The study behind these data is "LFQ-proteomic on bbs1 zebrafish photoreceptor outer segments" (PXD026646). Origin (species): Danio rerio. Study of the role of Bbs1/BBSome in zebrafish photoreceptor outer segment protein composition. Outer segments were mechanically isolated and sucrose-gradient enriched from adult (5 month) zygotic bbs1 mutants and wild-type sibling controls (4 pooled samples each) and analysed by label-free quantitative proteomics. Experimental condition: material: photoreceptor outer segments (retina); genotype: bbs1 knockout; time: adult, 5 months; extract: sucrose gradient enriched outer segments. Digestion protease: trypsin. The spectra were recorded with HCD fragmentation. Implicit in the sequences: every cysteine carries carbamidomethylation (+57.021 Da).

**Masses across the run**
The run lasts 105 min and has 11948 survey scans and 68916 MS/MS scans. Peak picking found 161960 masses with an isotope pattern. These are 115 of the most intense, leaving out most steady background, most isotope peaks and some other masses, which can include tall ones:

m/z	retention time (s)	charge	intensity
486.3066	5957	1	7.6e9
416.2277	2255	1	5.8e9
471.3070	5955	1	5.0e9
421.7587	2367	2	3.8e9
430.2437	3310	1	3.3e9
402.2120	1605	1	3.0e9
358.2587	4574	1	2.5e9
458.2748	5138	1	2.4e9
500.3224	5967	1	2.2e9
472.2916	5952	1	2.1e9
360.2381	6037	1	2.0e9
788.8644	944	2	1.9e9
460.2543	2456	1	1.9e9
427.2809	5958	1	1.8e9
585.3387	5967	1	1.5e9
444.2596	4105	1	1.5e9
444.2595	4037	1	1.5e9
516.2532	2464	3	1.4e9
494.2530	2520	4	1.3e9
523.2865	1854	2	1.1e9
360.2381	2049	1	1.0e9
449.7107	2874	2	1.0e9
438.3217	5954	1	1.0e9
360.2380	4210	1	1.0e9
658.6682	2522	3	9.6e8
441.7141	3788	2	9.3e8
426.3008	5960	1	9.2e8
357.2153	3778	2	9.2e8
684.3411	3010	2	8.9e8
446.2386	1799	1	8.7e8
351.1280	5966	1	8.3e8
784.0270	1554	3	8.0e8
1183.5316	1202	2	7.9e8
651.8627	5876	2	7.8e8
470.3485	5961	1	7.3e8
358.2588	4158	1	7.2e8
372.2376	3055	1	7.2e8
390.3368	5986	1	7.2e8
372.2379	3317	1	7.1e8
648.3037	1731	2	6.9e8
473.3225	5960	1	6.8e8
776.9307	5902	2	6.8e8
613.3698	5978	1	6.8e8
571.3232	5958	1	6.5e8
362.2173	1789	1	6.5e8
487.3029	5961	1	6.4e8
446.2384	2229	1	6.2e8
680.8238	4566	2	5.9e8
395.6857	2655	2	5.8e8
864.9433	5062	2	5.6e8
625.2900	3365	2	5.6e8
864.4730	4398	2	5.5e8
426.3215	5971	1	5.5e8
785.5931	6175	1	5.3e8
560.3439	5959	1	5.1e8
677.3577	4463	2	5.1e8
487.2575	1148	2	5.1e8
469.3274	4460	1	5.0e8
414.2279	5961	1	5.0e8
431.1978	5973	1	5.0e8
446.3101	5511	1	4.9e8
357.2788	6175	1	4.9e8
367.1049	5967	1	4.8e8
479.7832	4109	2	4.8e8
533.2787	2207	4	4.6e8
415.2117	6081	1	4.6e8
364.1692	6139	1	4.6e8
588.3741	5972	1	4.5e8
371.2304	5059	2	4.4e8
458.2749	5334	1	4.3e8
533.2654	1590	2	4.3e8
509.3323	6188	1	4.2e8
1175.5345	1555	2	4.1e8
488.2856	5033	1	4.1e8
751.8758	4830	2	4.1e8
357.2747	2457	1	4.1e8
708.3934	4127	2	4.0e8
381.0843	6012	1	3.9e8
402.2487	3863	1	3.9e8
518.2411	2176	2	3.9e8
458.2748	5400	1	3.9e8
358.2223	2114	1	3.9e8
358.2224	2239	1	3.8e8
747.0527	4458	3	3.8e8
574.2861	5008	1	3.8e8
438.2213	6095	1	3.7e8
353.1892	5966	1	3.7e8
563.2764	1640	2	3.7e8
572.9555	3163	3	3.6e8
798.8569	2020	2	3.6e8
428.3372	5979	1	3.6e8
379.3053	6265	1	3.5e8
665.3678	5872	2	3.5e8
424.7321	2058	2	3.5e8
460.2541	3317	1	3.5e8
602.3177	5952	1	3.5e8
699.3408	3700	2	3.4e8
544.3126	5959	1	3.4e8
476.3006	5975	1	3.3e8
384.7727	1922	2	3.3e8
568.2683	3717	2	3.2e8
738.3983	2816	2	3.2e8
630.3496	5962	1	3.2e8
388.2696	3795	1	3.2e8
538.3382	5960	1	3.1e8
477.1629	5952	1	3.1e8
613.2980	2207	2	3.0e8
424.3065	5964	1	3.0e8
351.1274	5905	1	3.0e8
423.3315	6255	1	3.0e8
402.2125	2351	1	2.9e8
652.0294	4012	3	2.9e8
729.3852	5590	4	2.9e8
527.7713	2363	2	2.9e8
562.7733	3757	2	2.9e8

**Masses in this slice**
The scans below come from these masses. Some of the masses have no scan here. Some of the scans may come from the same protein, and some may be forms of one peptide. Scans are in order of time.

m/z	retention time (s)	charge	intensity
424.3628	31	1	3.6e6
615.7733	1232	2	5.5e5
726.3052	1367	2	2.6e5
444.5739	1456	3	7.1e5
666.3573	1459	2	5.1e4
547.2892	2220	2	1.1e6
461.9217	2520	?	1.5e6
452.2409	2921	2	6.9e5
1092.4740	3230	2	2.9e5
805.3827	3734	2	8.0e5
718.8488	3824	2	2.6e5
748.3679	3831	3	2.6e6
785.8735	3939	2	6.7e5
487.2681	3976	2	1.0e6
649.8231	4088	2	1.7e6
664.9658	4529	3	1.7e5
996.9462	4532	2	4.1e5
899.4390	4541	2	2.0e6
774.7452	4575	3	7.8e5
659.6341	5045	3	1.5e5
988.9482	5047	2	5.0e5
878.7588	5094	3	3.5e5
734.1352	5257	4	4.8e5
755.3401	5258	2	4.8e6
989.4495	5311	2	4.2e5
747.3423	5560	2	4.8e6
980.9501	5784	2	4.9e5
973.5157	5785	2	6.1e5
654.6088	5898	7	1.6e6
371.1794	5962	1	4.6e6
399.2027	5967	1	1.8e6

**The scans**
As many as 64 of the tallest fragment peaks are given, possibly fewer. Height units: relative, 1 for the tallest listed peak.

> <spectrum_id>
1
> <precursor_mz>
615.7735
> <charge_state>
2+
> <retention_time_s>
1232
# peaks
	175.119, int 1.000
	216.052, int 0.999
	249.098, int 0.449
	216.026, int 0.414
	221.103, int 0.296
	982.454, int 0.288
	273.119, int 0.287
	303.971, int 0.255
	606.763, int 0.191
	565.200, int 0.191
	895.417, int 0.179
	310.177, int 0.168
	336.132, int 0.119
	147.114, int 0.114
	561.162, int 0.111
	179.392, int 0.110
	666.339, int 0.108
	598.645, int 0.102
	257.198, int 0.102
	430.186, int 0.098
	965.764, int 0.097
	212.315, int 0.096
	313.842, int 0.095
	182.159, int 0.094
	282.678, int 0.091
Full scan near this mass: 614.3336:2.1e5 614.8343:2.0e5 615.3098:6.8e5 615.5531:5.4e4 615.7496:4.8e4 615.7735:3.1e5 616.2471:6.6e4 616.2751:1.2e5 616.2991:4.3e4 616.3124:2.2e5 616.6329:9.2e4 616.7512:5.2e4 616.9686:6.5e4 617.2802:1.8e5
Hits:
  [-17.0265]-QHSNDVQEYK (firm)
Peak assignments: 147.114 [y1]; 221.103 [a2]; 249.098 [b2]; 310.177 [y2]; 336.132 [b3]; 565.200 [b5]; 606.763 [prec-H2O++]; 666.339 [y5]; 895.417 [y7]; 982.454 [y8]

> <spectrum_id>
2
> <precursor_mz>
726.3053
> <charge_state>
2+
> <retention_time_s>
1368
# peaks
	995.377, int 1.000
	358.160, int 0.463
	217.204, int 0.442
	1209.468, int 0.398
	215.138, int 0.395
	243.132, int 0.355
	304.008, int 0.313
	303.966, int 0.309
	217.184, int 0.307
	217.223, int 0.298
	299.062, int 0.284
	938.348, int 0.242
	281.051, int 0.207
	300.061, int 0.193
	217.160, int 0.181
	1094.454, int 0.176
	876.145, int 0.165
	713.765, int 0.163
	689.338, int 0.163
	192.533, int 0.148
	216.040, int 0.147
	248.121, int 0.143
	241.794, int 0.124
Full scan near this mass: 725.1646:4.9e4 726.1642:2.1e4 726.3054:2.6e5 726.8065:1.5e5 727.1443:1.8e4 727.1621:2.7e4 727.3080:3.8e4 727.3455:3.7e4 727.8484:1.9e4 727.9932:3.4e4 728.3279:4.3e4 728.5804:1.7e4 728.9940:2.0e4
Hits:
  IEDVGSDDEEDTK (good)
Peak assignments: 215.138 [a2]; 243.132 [b2]; 358.160 [b3]; 938.348 [y8]; 995.377 [y9]; 1094.454 [y10]; 1209.468 [y11]

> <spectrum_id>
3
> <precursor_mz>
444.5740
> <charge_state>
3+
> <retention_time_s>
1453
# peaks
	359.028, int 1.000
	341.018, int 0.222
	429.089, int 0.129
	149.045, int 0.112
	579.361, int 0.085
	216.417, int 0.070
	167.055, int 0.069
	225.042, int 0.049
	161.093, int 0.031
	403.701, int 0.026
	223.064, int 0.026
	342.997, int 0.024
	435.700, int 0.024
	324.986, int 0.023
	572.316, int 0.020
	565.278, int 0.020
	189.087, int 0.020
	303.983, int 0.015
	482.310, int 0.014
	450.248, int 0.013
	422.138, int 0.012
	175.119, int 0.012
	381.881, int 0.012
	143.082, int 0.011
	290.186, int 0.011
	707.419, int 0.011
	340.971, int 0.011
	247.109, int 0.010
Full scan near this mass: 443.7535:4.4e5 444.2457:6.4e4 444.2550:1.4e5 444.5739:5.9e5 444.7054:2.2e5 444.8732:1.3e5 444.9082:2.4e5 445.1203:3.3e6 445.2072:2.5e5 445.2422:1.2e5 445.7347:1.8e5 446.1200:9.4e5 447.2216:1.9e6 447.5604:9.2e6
Hits:
  TSPTTHQPPPIR (good)
Peak assignments: 161.093 [a2]; 175.119 [y1]; 189.087 [b2]; 290.186 [y5++]; 381.881 [y10+++]; 482.310 [y4]; 572.316 [y10++]; 579.361 [y5]; 707.419 [y6]

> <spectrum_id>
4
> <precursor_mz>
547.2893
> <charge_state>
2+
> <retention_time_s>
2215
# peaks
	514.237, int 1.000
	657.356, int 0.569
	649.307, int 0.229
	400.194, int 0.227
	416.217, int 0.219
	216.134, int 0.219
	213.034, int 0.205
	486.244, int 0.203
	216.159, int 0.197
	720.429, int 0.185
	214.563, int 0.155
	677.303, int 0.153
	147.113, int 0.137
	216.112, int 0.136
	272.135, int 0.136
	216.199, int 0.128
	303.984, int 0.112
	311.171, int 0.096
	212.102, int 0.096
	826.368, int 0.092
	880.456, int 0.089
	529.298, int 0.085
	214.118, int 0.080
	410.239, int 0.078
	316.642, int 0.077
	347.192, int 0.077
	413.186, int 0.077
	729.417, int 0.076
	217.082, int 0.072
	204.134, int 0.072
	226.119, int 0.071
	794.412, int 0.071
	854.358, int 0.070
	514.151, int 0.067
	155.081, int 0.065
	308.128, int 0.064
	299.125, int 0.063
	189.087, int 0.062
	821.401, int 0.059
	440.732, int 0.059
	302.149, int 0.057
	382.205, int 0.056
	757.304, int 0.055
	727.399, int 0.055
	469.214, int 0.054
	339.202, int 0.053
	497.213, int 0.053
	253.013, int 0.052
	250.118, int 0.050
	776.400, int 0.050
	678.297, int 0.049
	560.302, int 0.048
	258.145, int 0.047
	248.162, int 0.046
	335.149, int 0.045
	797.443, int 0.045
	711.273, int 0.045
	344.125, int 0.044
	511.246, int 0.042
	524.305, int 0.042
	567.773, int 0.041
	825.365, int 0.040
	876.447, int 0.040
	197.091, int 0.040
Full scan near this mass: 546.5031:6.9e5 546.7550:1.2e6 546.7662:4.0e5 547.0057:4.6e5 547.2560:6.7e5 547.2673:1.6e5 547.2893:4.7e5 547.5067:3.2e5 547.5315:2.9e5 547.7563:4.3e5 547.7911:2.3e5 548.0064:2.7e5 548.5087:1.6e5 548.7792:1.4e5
Hits:
  VNCPVYITK (good)
Peak assignments: 147.113 [y1]; 197.091 [b2-NH3]; 214.118 [b2]; 248.162 [y2]; 440.732 [y7++]; 524.305 [y4]; 720.429 [y6]; 880.456 [y7]

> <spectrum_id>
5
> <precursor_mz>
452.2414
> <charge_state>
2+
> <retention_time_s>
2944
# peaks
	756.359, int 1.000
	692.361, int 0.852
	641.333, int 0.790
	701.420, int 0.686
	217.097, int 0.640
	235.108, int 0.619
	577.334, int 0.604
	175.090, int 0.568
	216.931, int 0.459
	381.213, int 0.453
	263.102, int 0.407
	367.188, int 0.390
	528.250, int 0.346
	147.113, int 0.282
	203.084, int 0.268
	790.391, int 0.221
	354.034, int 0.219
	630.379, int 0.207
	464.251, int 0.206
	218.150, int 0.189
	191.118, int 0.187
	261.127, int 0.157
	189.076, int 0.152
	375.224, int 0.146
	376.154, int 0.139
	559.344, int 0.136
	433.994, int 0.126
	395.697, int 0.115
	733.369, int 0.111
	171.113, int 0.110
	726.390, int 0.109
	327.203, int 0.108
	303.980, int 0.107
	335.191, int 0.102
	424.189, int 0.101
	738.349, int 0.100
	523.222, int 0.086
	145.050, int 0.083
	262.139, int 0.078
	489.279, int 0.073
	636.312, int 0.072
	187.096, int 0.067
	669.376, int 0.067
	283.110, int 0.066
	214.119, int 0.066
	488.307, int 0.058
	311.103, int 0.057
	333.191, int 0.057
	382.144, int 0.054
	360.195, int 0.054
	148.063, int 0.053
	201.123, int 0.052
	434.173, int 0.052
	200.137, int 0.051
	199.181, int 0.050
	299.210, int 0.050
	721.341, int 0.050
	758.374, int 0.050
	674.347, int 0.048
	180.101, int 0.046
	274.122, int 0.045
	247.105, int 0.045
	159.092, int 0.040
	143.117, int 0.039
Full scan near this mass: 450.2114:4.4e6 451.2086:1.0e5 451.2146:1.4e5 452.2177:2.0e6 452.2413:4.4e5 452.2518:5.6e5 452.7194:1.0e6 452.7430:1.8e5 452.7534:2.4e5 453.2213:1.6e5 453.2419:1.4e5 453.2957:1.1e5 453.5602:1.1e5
Hits:
  LGPM[+15.9949]GVWK (good)
Peak assignments: 143.117 [a2]; 147.113 [y1]; 159.092 [immonium W]; 171.113 [b2]; 333.191 [y2]; 335.191 [y6-CH4SO++]; 367.188 [y6++]; 395.697 [y7++]; 489.279 [y4]; 636.312 [y5]; 726.390 [y7-CH4SO]; 733.369 [y6]; 790.391 [y7]

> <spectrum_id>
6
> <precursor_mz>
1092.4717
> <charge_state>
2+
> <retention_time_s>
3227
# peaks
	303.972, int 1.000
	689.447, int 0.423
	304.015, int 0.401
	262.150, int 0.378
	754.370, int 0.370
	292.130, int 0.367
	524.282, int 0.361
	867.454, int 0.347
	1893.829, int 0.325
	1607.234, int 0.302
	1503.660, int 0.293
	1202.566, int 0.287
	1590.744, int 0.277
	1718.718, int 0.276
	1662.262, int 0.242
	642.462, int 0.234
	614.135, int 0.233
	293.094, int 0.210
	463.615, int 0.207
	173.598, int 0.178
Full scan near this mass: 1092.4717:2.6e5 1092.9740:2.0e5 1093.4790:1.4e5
Hits:
  YQSSQSGDEM[+15.9949]TSLTEYVSR (good)
Peak assignments: 262.150 [y2]; 292.130 [b2]; 524.282 [y4]; 754.370 [y6]; 867.454 [y7]; 1202.566 [y10]; 1503.660 [y13]

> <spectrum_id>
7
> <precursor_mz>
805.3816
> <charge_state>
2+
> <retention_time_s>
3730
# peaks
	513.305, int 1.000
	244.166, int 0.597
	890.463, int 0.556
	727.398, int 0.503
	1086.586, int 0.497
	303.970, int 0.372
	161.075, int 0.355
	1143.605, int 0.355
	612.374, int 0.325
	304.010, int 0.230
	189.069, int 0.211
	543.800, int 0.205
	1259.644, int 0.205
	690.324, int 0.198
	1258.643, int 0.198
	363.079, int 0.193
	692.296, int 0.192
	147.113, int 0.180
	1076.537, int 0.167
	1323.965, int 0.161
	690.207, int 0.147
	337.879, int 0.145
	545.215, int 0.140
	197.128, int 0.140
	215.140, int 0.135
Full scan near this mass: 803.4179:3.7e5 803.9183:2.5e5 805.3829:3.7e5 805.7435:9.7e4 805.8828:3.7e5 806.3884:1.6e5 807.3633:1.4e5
Hits:
  GMYDGPVYDVPATPK (firm)
Peak assignments: 147.113 [y1]; 161.075 [a2]; 189.069 [b2]; 197.128 [internal PV]; 244.166 [y2]; 513.305 [y5]; 543.800 [y10++]; 612.374 [y6]; 727.398 [y7]; 890.463 [y8]; 1086.586 [y10]; 1143.605 [y11]; 1258.643 [y12]; 1259.644 [y12 13C]

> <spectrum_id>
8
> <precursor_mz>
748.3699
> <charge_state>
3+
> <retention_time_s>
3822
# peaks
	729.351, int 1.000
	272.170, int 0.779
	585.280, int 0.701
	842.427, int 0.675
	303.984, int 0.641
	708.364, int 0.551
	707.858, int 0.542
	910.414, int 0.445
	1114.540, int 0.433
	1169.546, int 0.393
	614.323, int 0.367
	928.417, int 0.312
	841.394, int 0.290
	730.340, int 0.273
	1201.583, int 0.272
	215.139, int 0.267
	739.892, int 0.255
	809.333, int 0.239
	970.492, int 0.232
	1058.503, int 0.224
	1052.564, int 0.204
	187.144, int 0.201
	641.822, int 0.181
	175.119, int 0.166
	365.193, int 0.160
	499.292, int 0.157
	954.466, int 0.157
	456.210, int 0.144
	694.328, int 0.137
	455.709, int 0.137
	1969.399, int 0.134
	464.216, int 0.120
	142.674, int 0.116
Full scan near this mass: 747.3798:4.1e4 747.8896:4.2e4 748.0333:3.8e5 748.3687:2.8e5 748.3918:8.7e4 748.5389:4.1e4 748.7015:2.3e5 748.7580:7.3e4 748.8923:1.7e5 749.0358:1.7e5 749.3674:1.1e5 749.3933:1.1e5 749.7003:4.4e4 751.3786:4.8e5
Hits:
  NLHQSNFSLSGSQIDDNIPR via the M+1 peak (firm)
Peak assignments: 175.119 [y1]; 272.170 [y2]; 365.193 [b3]; 455.709 [b8-H2O++]; 456.210 [b8-NH3++]; 499.292 [y4]; 614.323 [y5]; 694.328 [b6]; 729.351 [y6]; 841.394 [b7]; 842.427 [y7]; 910.414 [b8-H2O]; 928.417 [b8]; 970.492 [y8]; 1114.540 [y10]; 1201.583 [y11]

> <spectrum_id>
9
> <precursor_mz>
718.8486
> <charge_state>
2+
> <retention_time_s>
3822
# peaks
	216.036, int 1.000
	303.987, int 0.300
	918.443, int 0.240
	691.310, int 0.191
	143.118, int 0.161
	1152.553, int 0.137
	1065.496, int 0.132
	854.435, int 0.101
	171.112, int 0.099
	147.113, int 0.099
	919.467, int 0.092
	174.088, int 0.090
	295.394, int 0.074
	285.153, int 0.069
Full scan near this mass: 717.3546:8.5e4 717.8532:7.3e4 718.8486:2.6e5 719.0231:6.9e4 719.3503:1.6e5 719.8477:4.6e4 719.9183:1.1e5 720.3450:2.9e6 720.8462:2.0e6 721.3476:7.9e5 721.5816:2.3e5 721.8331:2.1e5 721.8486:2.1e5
Hits:
  GINSFQVYM[+15.9949]AYK (firm)
Peak assignments: 143.118 [a2]; 147.113 [y1]; 171.112 [b2]; 285.153 [b3]; 691.310 [y5]; 854.435 [y7-CH4SO]; 918.443 [y7]; 1065.496 [y8]; 1152.553 [y9]

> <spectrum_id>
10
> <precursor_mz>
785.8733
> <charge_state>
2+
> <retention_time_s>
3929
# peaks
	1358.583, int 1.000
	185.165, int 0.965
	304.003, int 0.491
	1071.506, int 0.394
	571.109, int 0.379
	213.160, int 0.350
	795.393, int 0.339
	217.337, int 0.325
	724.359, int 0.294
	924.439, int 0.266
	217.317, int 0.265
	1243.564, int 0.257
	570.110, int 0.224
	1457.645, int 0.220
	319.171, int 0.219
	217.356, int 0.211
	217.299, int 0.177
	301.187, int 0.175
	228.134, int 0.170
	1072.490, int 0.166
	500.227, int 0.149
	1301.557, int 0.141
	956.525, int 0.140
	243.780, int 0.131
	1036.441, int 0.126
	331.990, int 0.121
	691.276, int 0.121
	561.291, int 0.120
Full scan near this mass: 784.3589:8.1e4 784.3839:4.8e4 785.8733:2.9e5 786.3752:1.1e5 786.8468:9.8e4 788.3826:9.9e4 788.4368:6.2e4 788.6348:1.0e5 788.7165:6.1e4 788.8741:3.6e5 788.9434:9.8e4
Hits:
  IVDGDFEAYEISGR (firm)
Peak assignments: 185.165 [a2]; 213.160 [b2]; 319.171 [y3]; 500.227 [b5]; 561.291 [y5]; 724.359 [y6]; 795.393 [y7]; 924.439 [y8]; 1071.506 [y9]; 1243.564 [y11]; 1358.583 [y12]; 1457.645 [y13]

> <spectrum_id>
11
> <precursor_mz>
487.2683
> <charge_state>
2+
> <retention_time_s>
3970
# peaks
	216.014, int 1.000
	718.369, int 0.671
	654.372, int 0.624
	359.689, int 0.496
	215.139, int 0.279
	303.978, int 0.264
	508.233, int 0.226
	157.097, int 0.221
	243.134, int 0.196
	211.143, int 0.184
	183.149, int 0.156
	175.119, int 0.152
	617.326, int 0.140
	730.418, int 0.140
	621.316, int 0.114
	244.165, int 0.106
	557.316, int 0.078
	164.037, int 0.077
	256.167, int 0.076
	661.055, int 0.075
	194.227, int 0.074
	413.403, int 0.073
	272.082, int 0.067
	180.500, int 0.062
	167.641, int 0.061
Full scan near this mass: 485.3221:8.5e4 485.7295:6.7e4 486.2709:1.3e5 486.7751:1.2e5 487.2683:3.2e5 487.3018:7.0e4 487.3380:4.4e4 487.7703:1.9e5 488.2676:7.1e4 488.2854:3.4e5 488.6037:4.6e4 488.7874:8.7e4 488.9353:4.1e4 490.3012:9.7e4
Hits:
  GVVPLWM[+15.9949]R (firm)
Peak assignments: 157.097 [b2]; 175.119 [y1]; 256.167 [b3]; 359.689 [y5++]; 508.233 [y3]; 557.316 [y4-CH4SO]; 621.316 [y4]; 654.372 [y5-CH4SO]; 718.369 [y5]

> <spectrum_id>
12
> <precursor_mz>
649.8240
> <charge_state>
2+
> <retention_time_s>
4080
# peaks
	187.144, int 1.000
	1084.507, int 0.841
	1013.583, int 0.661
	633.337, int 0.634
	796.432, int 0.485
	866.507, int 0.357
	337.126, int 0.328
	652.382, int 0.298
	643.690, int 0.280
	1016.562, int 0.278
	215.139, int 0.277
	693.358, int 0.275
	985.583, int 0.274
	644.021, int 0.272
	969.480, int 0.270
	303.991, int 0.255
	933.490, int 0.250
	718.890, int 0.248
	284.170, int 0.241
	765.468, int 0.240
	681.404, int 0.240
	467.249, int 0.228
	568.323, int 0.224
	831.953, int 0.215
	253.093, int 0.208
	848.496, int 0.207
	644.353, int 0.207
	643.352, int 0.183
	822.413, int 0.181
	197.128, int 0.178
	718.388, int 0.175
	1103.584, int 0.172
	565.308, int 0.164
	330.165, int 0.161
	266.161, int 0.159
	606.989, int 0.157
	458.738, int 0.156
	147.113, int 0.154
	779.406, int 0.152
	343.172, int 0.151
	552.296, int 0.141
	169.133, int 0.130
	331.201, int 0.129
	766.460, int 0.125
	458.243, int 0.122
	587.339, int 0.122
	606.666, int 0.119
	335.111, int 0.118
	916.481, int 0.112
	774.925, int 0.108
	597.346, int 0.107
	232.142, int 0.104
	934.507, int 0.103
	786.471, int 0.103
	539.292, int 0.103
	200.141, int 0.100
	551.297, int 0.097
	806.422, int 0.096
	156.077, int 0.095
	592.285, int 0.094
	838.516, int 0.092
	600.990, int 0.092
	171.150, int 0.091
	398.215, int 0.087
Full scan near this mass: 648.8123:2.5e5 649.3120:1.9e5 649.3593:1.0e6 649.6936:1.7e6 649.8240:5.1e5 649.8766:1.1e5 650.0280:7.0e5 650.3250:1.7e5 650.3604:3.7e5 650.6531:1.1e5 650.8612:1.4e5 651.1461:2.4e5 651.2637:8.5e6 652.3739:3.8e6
Hits:
  TIDFEQYAVGR (firm)
Peak assignments: 187.144 [a2]; 197.128 [b2-H2O]; 215.139 [b2]; 232.142 [y2]; 330.165 [b3]; 565.308 [y5]; 693.358 [y6]; 822.413 [y7]; 969.480 [y8]; 1084.507 [y9]
Apparently also in the isolation window: ADRPVILTFHDIGLNHK [z=3] - 147.113 [y1]; 284.170 [y2]; 343.172 [b3]; 398.215 [y3]; 539.292 [b5]; 568.323 [y5]; 652.382 [b6]; 681.404 [y6]; 796.432 [y7]; 866.507 [b8]; 933.490 [y8]; 1013.583 [b9]

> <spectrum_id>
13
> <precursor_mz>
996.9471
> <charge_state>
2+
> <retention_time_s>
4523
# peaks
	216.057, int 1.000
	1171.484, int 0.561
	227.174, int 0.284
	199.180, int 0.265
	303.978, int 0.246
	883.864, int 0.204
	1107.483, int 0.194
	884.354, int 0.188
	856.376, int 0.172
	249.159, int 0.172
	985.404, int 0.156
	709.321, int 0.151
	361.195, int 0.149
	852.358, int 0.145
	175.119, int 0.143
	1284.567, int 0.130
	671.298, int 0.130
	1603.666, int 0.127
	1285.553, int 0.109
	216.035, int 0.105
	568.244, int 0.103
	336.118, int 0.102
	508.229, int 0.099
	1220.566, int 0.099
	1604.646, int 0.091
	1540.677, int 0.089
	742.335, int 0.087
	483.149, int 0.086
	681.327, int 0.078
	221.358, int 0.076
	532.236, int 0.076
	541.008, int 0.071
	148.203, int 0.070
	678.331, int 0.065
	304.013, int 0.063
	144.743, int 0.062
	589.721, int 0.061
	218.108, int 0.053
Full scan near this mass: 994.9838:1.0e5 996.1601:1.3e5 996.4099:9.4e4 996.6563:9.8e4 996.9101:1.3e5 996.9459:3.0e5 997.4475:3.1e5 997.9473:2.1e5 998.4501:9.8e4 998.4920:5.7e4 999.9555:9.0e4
Hits:
  ILYGDM[+15.9949]LGEENAYM[+15.9949]WR (firm)
Peak assignments: 175.119 [y1]; 199.180 [a2]; 227.174 [b2]; 336.118 [internal YGD]; 361.195 [y2]; 508.229 [y3]; 671.298 [y4]; 678.331 [y5-CH4SO]; 681.327 [a6]; 709.321 [b6]; 742.335 [y5]; 856.376 [y6]; 883.864 [y14++]; 985.404 [y7]; 1107.483 [y9-CH4SO]; 1171.484 [y9]; 1220.566 [y10-CH4SO]; 1284.567 [y10]; 1603.666 [y13]

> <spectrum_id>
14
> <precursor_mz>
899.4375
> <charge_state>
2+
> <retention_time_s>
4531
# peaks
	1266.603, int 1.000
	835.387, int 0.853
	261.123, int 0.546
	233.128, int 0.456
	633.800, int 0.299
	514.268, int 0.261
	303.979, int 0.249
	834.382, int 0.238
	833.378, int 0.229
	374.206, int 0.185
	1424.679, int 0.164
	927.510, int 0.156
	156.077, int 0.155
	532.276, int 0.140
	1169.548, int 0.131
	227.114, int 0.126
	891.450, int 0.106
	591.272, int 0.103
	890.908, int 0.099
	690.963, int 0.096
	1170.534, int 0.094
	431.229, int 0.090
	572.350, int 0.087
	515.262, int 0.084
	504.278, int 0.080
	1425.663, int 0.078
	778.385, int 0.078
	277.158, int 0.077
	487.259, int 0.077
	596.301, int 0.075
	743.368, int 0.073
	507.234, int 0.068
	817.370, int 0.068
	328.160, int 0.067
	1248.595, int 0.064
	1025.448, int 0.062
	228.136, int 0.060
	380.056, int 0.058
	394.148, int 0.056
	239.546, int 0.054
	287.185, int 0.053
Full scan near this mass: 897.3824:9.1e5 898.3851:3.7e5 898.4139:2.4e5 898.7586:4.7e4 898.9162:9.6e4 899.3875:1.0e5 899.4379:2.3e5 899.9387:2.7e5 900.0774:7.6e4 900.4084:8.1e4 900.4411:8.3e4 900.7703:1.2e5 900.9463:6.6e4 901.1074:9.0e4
Hits:
  PYLGTPPVDDFYQGTK (good)
Peak assignments: 233.128 [a2]; 261.123 [b2]; 374.206 [b3]; 431.229 [b4]; 504.278 [a5]; 514.268 [b5-H2O]; 532.276 [b5]; 596.301 [y5]; 633.800 [y11++]; 743.368 [y6]; 890.908 [prec-NH3++]; 1169.548 [y10]; 1248.595 [y11-H2O]; 1266.603 [y11]; 1424.679 [y13]

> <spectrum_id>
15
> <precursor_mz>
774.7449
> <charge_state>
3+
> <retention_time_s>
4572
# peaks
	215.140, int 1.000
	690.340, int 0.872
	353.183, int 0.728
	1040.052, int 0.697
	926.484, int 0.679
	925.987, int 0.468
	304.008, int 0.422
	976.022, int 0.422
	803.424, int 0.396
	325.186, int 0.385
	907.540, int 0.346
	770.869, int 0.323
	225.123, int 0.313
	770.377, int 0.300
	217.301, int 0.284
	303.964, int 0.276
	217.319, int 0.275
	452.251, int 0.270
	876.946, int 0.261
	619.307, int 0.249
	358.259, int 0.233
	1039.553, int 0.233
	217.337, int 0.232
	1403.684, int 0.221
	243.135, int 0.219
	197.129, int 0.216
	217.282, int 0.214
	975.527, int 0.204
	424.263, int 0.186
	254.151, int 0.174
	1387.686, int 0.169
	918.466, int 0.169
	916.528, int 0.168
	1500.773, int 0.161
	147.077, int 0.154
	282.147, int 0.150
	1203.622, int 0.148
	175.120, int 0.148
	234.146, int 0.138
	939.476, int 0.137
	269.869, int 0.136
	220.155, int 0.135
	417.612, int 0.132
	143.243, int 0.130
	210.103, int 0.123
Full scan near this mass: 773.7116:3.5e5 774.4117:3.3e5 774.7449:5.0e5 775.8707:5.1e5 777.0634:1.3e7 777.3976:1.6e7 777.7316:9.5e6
Hits:
  ELGAVVLVHAEN[+0.9840]GDLIAQEQSK via the M+1 peak (tentative)
  ELGAVVLVHAENGDLIAQEQSK via the M+2 peak (speculative)
A deamidated peptide is hard to tell from a heavier isotope of the unmodified one.
Peak assignments for the leading candidate: 215.140 [a2]; 225.123 [b2-H2O]; 234.146 [y2]; 243.135 [b2]; 282.147 [b3-H2O]; 353.183 [b4-H2O]; 452.251 [b5-H2O]; 619.307 [y5]; 690.340 [y6]; 770.869 [y14++]; 803.424 [y7]; 876.946 [y16++]; 916.528 [y8]; 926.484 [y17++]; 976.022 [y18++]; 1040.052 [y20++]; 1387.686 [b14-H2O]; 1403.684 [y13]; 1500.773 [b15-H2O]

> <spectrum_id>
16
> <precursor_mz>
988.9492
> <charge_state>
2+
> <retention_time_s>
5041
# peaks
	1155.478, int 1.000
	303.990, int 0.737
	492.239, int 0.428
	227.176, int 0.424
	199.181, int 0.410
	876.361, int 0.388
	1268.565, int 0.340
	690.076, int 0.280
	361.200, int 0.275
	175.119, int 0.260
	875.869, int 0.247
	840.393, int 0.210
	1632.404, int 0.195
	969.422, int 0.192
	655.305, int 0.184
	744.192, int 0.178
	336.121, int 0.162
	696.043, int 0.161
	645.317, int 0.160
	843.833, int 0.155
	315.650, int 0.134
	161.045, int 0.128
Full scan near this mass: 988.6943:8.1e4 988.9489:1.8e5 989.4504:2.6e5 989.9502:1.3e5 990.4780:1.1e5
Against scan 13, the neutral mass is about 16.00 Da lighter. The peaks in common include that scan's b2, y1 and y2. Moved by the same mass: scan 13's y3 to 492.239, y4 to 655.305, y6 to 840.393, y7 to 969.422, y9 to 1155.478.
Hits:
  ILYGDM[+15.9949]LGEENAYMWR (firm)
Peak assignments: 175.119 [y1]; 199.181 [a2]; 227.176 [b2]; 336.121 [internal YGD]; 361.200 [y2]; 492.239 [y3]; 655.305 [y4]; 840.393 [y6]; 875.869 [y14++]; 969.422 [y7]; 1155.478 [y9]; 1268.565 [y10]

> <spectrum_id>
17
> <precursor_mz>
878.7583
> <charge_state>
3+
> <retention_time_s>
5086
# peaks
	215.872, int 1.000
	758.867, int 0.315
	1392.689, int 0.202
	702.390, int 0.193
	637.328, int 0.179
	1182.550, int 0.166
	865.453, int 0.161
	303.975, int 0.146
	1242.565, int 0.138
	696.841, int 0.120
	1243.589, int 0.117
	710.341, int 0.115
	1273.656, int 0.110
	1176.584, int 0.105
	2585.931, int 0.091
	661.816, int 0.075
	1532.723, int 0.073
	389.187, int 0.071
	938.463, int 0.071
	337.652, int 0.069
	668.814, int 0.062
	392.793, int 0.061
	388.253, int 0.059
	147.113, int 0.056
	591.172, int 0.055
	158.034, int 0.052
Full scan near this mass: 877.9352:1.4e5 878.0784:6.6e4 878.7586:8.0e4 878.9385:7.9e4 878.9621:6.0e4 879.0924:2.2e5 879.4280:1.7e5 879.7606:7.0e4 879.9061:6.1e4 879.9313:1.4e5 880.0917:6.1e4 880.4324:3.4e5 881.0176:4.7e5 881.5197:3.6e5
Hits:
  RGFEVLYM[+15.9949]TEPIDEYCVQQLK (good)
Peak assignments: 147.113 [y1]; 388.253 [y3]; 661.816 [b11-NH3++]; 696.841 [y11++]; 702.390 [b6]; 865.453 [b7]; 938.463 [y7]; 1182.550 [y9]; 1242.565 [b10]; 1392.689 [y11]

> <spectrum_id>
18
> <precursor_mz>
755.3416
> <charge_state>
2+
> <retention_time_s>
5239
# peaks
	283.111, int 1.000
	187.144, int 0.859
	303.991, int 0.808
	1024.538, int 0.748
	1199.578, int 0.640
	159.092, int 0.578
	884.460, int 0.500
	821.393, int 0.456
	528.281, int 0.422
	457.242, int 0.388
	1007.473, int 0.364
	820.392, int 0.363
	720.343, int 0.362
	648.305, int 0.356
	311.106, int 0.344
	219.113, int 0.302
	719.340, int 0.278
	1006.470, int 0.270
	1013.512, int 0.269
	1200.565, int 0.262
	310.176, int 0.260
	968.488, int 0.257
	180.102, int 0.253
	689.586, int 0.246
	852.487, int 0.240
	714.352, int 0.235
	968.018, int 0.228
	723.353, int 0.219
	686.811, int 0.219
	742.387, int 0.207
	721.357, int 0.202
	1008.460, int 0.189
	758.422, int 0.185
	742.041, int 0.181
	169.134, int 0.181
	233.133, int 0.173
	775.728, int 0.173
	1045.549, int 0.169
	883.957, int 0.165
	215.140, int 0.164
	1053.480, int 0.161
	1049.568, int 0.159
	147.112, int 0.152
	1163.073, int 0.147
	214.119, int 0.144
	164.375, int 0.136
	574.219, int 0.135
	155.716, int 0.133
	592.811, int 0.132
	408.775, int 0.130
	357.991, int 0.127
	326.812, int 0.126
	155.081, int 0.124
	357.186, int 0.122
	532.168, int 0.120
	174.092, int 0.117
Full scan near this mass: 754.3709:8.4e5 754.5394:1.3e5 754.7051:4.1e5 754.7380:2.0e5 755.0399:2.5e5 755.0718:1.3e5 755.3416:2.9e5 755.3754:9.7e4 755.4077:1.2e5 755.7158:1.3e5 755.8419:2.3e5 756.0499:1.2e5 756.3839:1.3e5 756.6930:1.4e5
Hits:
  M[+15.9949]YGEEGLWAFYK (firm)
Peak assignments: 147.112 [y1]; 159.092 [immonium W]; 283.111 [a2]; 310.176 [y2]; 311.106 [b2]; 457.242 [y3]; 528.281 [y4]; 714.352 [y5]; 884.460 [y7]; 1013.512 [y8]; 1199.578 [y10]

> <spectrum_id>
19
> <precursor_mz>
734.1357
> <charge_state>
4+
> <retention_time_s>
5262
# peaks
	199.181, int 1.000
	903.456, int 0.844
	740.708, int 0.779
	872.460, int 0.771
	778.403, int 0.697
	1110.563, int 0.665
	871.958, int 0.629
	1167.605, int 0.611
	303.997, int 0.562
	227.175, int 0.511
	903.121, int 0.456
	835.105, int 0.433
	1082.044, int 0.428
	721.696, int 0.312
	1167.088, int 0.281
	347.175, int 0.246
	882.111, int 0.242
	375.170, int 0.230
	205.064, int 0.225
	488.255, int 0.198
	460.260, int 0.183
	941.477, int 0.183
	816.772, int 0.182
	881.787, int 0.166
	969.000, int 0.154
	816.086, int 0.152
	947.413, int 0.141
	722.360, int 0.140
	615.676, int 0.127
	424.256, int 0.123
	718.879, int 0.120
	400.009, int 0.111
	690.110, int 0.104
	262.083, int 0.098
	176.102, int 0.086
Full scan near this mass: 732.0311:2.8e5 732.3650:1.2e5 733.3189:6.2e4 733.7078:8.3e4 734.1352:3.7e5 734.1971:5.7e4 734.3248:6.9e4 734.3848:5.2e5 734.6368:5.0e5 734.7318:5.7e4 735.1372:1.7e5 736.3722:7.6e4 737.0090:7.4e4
Hits:
  ILGM[+15.9949]GIIGPEGHPLSRPEELEAEAVFR (good)
Peak assignments: 199.181 [a2]; 205.064 [internal GM[+15.9949]]; 227.175 [b2]; 375.170 [internal LGM[+15.9949]G]; 424.256 [b5-CH4SO]; 460.260 [a5]; 488.255 [b5]; 721.696 [y19+++]; 740.708 [y20+++]; 778.403 [y21+++]; 816.086 [y22+++]; 835.105 [y23+++]; 871.958 [y15++]; 872.460 [y15++ 13C]; 903.121 [y25+++]; 903.456 [y25+++ 13C]; 969.000 [y17++]; 1082.044 [y19++]; 1110.563 [y20++]; 1167.088 [y21++]

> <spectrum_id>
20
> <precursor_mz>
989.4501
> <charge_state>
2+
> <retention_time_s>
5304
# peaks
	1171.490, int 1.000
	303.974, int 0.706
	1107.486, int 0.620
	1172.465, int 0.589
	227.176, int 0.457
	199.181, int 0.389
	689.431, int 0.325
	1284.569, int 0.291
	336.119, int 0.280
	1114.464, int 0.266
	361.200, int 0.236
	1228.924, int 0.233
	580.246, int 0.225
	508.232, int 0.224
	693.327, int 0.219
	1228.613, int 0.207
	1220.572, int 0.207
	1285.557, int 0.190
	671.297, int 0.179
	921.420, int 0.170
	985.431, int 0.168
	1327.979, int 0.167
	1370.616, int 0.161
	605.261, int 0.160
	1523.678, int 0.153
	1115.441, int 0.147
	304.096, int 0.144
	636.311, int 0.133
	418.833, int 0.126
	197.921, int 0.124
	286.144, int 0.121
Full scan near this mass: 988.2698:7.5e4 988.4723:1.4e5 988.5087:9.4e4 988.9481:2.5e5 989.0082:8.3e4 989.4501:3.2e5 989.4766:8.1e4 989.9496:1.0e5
Hits:
  ILYGDMLGEENAYM[+15.9949]WR via the M+1 peak (firm)
Peak assignments: 199.181 [a2]; 227.176 [b2]; 304.096 [internal GDM]; 336.119 [internal YGD]; 361.200 [y2]; 508.232 [y3]; 671.297 [y4]; 693.327 [b6]; 921.420 [y7-CH4SO]; 985.431 [y7]; 1107.486 [y9-CH4SO]; 1114.464 [y8]; 1171.490 [y9]; 1220.572 [y10-CH4SO]; 1284.569 [y10]

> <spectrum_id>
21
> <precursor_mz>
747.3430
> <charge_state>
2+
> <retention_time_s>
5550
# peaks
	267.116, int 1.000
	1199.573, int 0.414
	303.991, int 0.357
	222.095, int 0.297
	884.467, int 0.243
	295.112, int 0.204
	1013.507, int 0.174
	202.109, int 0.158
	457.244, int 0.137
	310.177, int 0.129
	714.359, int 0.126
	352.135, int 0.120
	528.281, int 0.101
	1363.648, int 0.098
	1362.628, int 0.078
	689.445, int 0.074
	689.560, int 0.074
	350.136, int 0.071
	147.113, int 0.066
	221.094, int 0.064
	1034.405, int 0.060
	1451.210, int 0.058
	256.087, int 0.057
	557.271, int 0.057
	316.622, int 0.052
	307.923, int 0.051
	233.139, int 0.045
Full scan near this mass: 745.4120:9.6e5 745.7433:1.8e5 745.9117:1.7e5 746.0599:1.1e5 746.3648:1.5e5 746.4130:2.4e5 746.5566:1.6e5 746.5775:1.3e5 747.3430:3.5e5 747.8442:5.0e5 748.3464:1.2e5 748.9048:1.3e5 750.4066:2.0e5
Against scan 18, this peptide measures about 16.00 Da lighter. The peaks in common include that scan's y1, y2, y3, y4, y5, y7, y8 and y10. Shifted by that mass: scan 18's b2 to 295.112.
Hits:
  MYGEEGLWAFYK (firm)
Peak assignments: 147.113 [y1]; 221.094 [internal YG]; 267.116 [a2]; 295.112 [b2]; 310.177 [y2]; 350.136 [internal YGE]; 352.135 [b3]; 457.244 [y3]; 528.281 [y4]; 714.359 [y5]; 884.467 [y7]; 1013.507 [y8]; 1199.573 [y10]; 1362.628 [y11]

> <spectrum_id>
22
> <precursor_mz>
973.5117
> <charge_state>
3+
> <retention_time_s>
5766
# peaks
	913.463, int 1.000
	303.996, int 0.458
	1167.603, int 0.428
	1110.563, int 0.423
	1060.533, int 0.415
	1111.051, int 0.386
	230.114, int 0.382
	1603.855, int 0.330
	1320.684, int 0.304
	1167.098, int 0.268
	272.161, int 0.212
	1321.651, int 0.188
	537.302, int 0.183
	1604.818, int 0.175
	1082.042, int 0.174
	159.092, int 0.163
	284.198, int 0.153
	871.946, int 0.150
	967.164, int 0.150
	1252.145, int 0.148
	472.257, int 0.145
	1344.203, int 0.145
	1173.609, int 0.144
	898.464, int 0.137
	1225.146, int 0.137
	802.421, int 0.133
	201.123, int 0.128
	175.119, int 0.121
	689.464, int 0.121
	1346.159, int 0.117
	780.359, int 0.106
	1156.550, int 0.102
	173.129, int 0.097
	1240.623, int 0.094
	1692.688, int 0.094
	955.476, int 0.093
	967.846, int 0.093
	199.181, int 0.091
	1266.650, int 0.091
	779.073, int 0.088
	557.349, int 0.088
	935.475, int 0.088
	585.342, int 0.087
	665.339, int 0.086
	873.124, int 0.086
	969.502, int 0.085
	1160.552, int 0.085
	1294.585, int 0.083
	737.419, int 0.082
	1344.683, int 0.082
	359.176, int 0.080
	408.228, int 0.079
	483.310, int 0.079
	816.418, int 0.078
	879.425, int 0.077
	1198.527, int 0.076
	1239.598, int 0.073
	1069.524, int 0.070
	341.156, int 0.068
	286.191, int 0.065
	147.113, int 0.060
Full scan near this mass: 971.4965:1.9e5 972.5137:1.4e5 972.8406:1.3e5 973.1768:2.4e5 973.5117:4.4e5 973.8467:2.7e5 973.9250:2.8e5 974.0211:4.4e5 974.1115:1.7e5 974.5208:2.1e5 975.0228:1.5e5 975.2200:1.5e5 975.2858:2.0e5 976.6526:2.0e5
Hits:
  ILGMGIIGPEGHPLSRPEELEAEAVFR via the M+1 peak (good)
Peak assignments: 175.119 [y1]; 199.181 [a2]; 284.198 [b3]; 359.176 [internal LGMG]; 472.257 [b5]; 557.349 [a6]; 585.342 [b6]; 871.946 [y15++]; 967.164 [prec-H2O+++]; 1082.042 [y19++]; 1110.563 [y20++]; 1167.098 [y21++]; 1167.603 [y21++ 13C]; 1240.623 [b24-NH3++]; 1252.145 [y23++]; 1346.159 [y25++]

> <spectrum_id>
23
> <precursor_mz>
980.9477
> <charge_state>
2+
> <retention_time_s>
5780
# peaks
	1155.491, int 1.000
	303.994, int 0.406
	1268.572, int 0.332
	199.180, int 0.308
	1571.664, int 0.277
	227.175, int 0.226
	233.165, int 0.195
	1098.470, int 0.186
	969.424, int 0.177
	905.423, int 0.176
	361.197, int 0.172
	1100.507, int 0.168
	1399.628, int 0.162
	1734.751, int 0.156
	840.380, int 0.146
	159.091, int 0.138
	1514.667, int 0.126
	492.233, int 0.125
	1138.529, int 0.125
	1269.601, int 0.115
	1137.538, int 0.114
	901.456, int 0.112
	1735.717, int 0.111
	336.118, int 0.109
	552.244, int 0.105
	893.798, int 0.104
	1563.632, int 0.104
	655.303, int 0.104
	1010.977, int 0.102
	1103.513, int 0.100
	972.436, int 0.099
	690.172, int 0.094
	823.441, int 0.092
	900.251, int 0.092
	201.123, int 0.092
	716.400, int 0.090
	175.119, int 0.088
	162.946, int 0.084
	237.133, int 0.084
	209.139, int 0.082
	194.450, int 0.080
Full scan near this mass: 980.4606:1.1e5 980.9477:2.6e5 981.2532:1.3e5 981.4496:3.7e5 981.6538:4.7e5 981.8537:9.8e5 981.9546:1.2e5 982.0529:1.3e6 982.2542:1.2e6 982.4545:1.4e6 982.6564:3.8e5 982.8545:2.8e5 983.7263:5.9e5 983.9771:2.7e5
Against scan 16, the neutral mass is about 16.00 Da lighter. Recurring here: scan 16's y1, y2, y3, y4, y6, y7, y9 and y10.
Hits:
  ILYGDMLGEENAYMWR (firm)
Peak assignments: 159.091 [immonium W]; 175.119 [y1]; 199.180 [a2]; 227.175 [b2]; 336.118 [internal YGD]; 361.197 [y2]; 492.233 [y3]; 655.303 [y4]; 840.380 [y6]; 969.424 [y7]; 972.436 [prec-NH3++]; 1098.470 [y8]; 1103.513 [b10-H2O]; 1155.491 [y9]; 1268.572 [y10]; 1399.628 [y11]; 1571.664 [y13]

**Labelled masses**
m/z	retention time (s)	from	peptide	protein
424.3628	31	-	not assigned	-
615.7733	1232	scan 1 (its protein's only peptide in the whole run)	[-17.0265]-QHSNDVQEYK	ndufc1 (rests on one peptide)
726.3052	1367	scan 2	IEDVGSDDEEDTK	hsp90ab1
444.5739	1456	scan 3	TSPTTHQPPPIR	crmp1
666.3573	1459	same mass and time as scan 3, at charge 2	TSPTTHQPPPIR	crmp1
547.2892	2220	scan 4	VNCPVYITK	crmp1
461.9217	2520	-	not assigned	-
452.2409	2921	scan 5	LGPM[+15.9949]GVWK	slc25a3b
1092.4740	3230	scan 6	YQSSQSGDEM[+15.9949]TSLTEYVSR	hsp90ab1
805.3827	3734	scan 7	GMYDGPVYDVPATPK	crmp1
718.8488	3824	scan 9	GINSFQVYM[+15.9949]AYK	crmp1
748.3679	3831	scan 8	NLHQSNFSLSGSQIDDNIPR via the M+1 peak	crmp1
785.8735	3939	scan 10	IVDGDFEAYEISGR	crmp1
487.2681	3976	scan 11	GVVPLWM[+15.9949]R	slc25a3b
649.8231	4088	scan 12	TIDFEQYAVGR	crmp1
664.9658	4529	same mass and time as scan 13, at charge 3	ILYGDM[+15.9949]LGEENAYM[+15.9949]WR	slc25a3b
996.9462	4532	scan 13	ILYGDM[+15.9949]LGEENAYM[+15.9949]WR	slc25a3b
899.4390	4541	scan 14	PYLGTPPVDDFYQGTK	crmp1
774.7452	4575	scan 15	ELGAVVLVHAEN[+0.9840]GDLIAQEQSK via the M+1 peak (uncertain)	crmp1
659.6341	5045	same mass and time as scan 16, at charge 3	ILYGDM[+15.9949]LGEENAYMWR	slc25a3b
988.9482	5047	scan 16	ILYGDM[+15.9949]LGEENAYMWR	slc25a3b
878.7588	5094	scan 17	RGFEVLYM[+15.9949]TEPIDEYCVQQLK	hsp90ab1
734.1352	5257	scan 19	ILGM[+15.9949]GIIGPEGHPLSRPEELEAEAVFR	crmp1
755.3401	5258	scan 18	M[+15.9949]YGEEGLWAFYK	slc25a3b
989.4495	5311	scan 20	ILYGDMLGEENAYM[+15.9949]WR via the M+1 peak	slc25a3b
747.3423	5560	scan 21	MYGEEGLWAFYK	slc25a3b
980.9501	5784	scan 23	ILYGDMLGEENAYMWR	slc25a3b
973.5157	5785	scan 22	ILGMGIIGPEGHPLSRPEELEAEAVFR via the M+1 peak	crmp1
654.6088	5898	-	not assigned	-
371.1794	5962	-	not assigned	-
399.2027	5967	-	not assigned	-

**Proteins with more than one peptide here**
- Scans 2, 6 and 17: 3 peptides of Heat shock protein HSP 90-beta (hsp90ab1, O57521). These scans cover residues 249-261, 456-474 and 505-525 of its 725 residues.
- Scans 3, 4, 7, 8, 9, 10, 12, 14, 15, 19 and 22: 10 peptides of Dihydropyrimidinase-related protein 1 (crmp1, A0A8M2B701). These scans cover residues 46-56, 68-81, 181-196, 262-273, 292-340, 348-356, 599-613 and 623-654 of its 674 residues.
- Scans 5, 11, 13, 16, 18, 20, 21 and 23: 4 peptides of Solute carrier family 25 member 3 (slc25a3b, Q7ZV45). These scans cover residues 140-155, 201-220 and 300-307 of its 356 residues.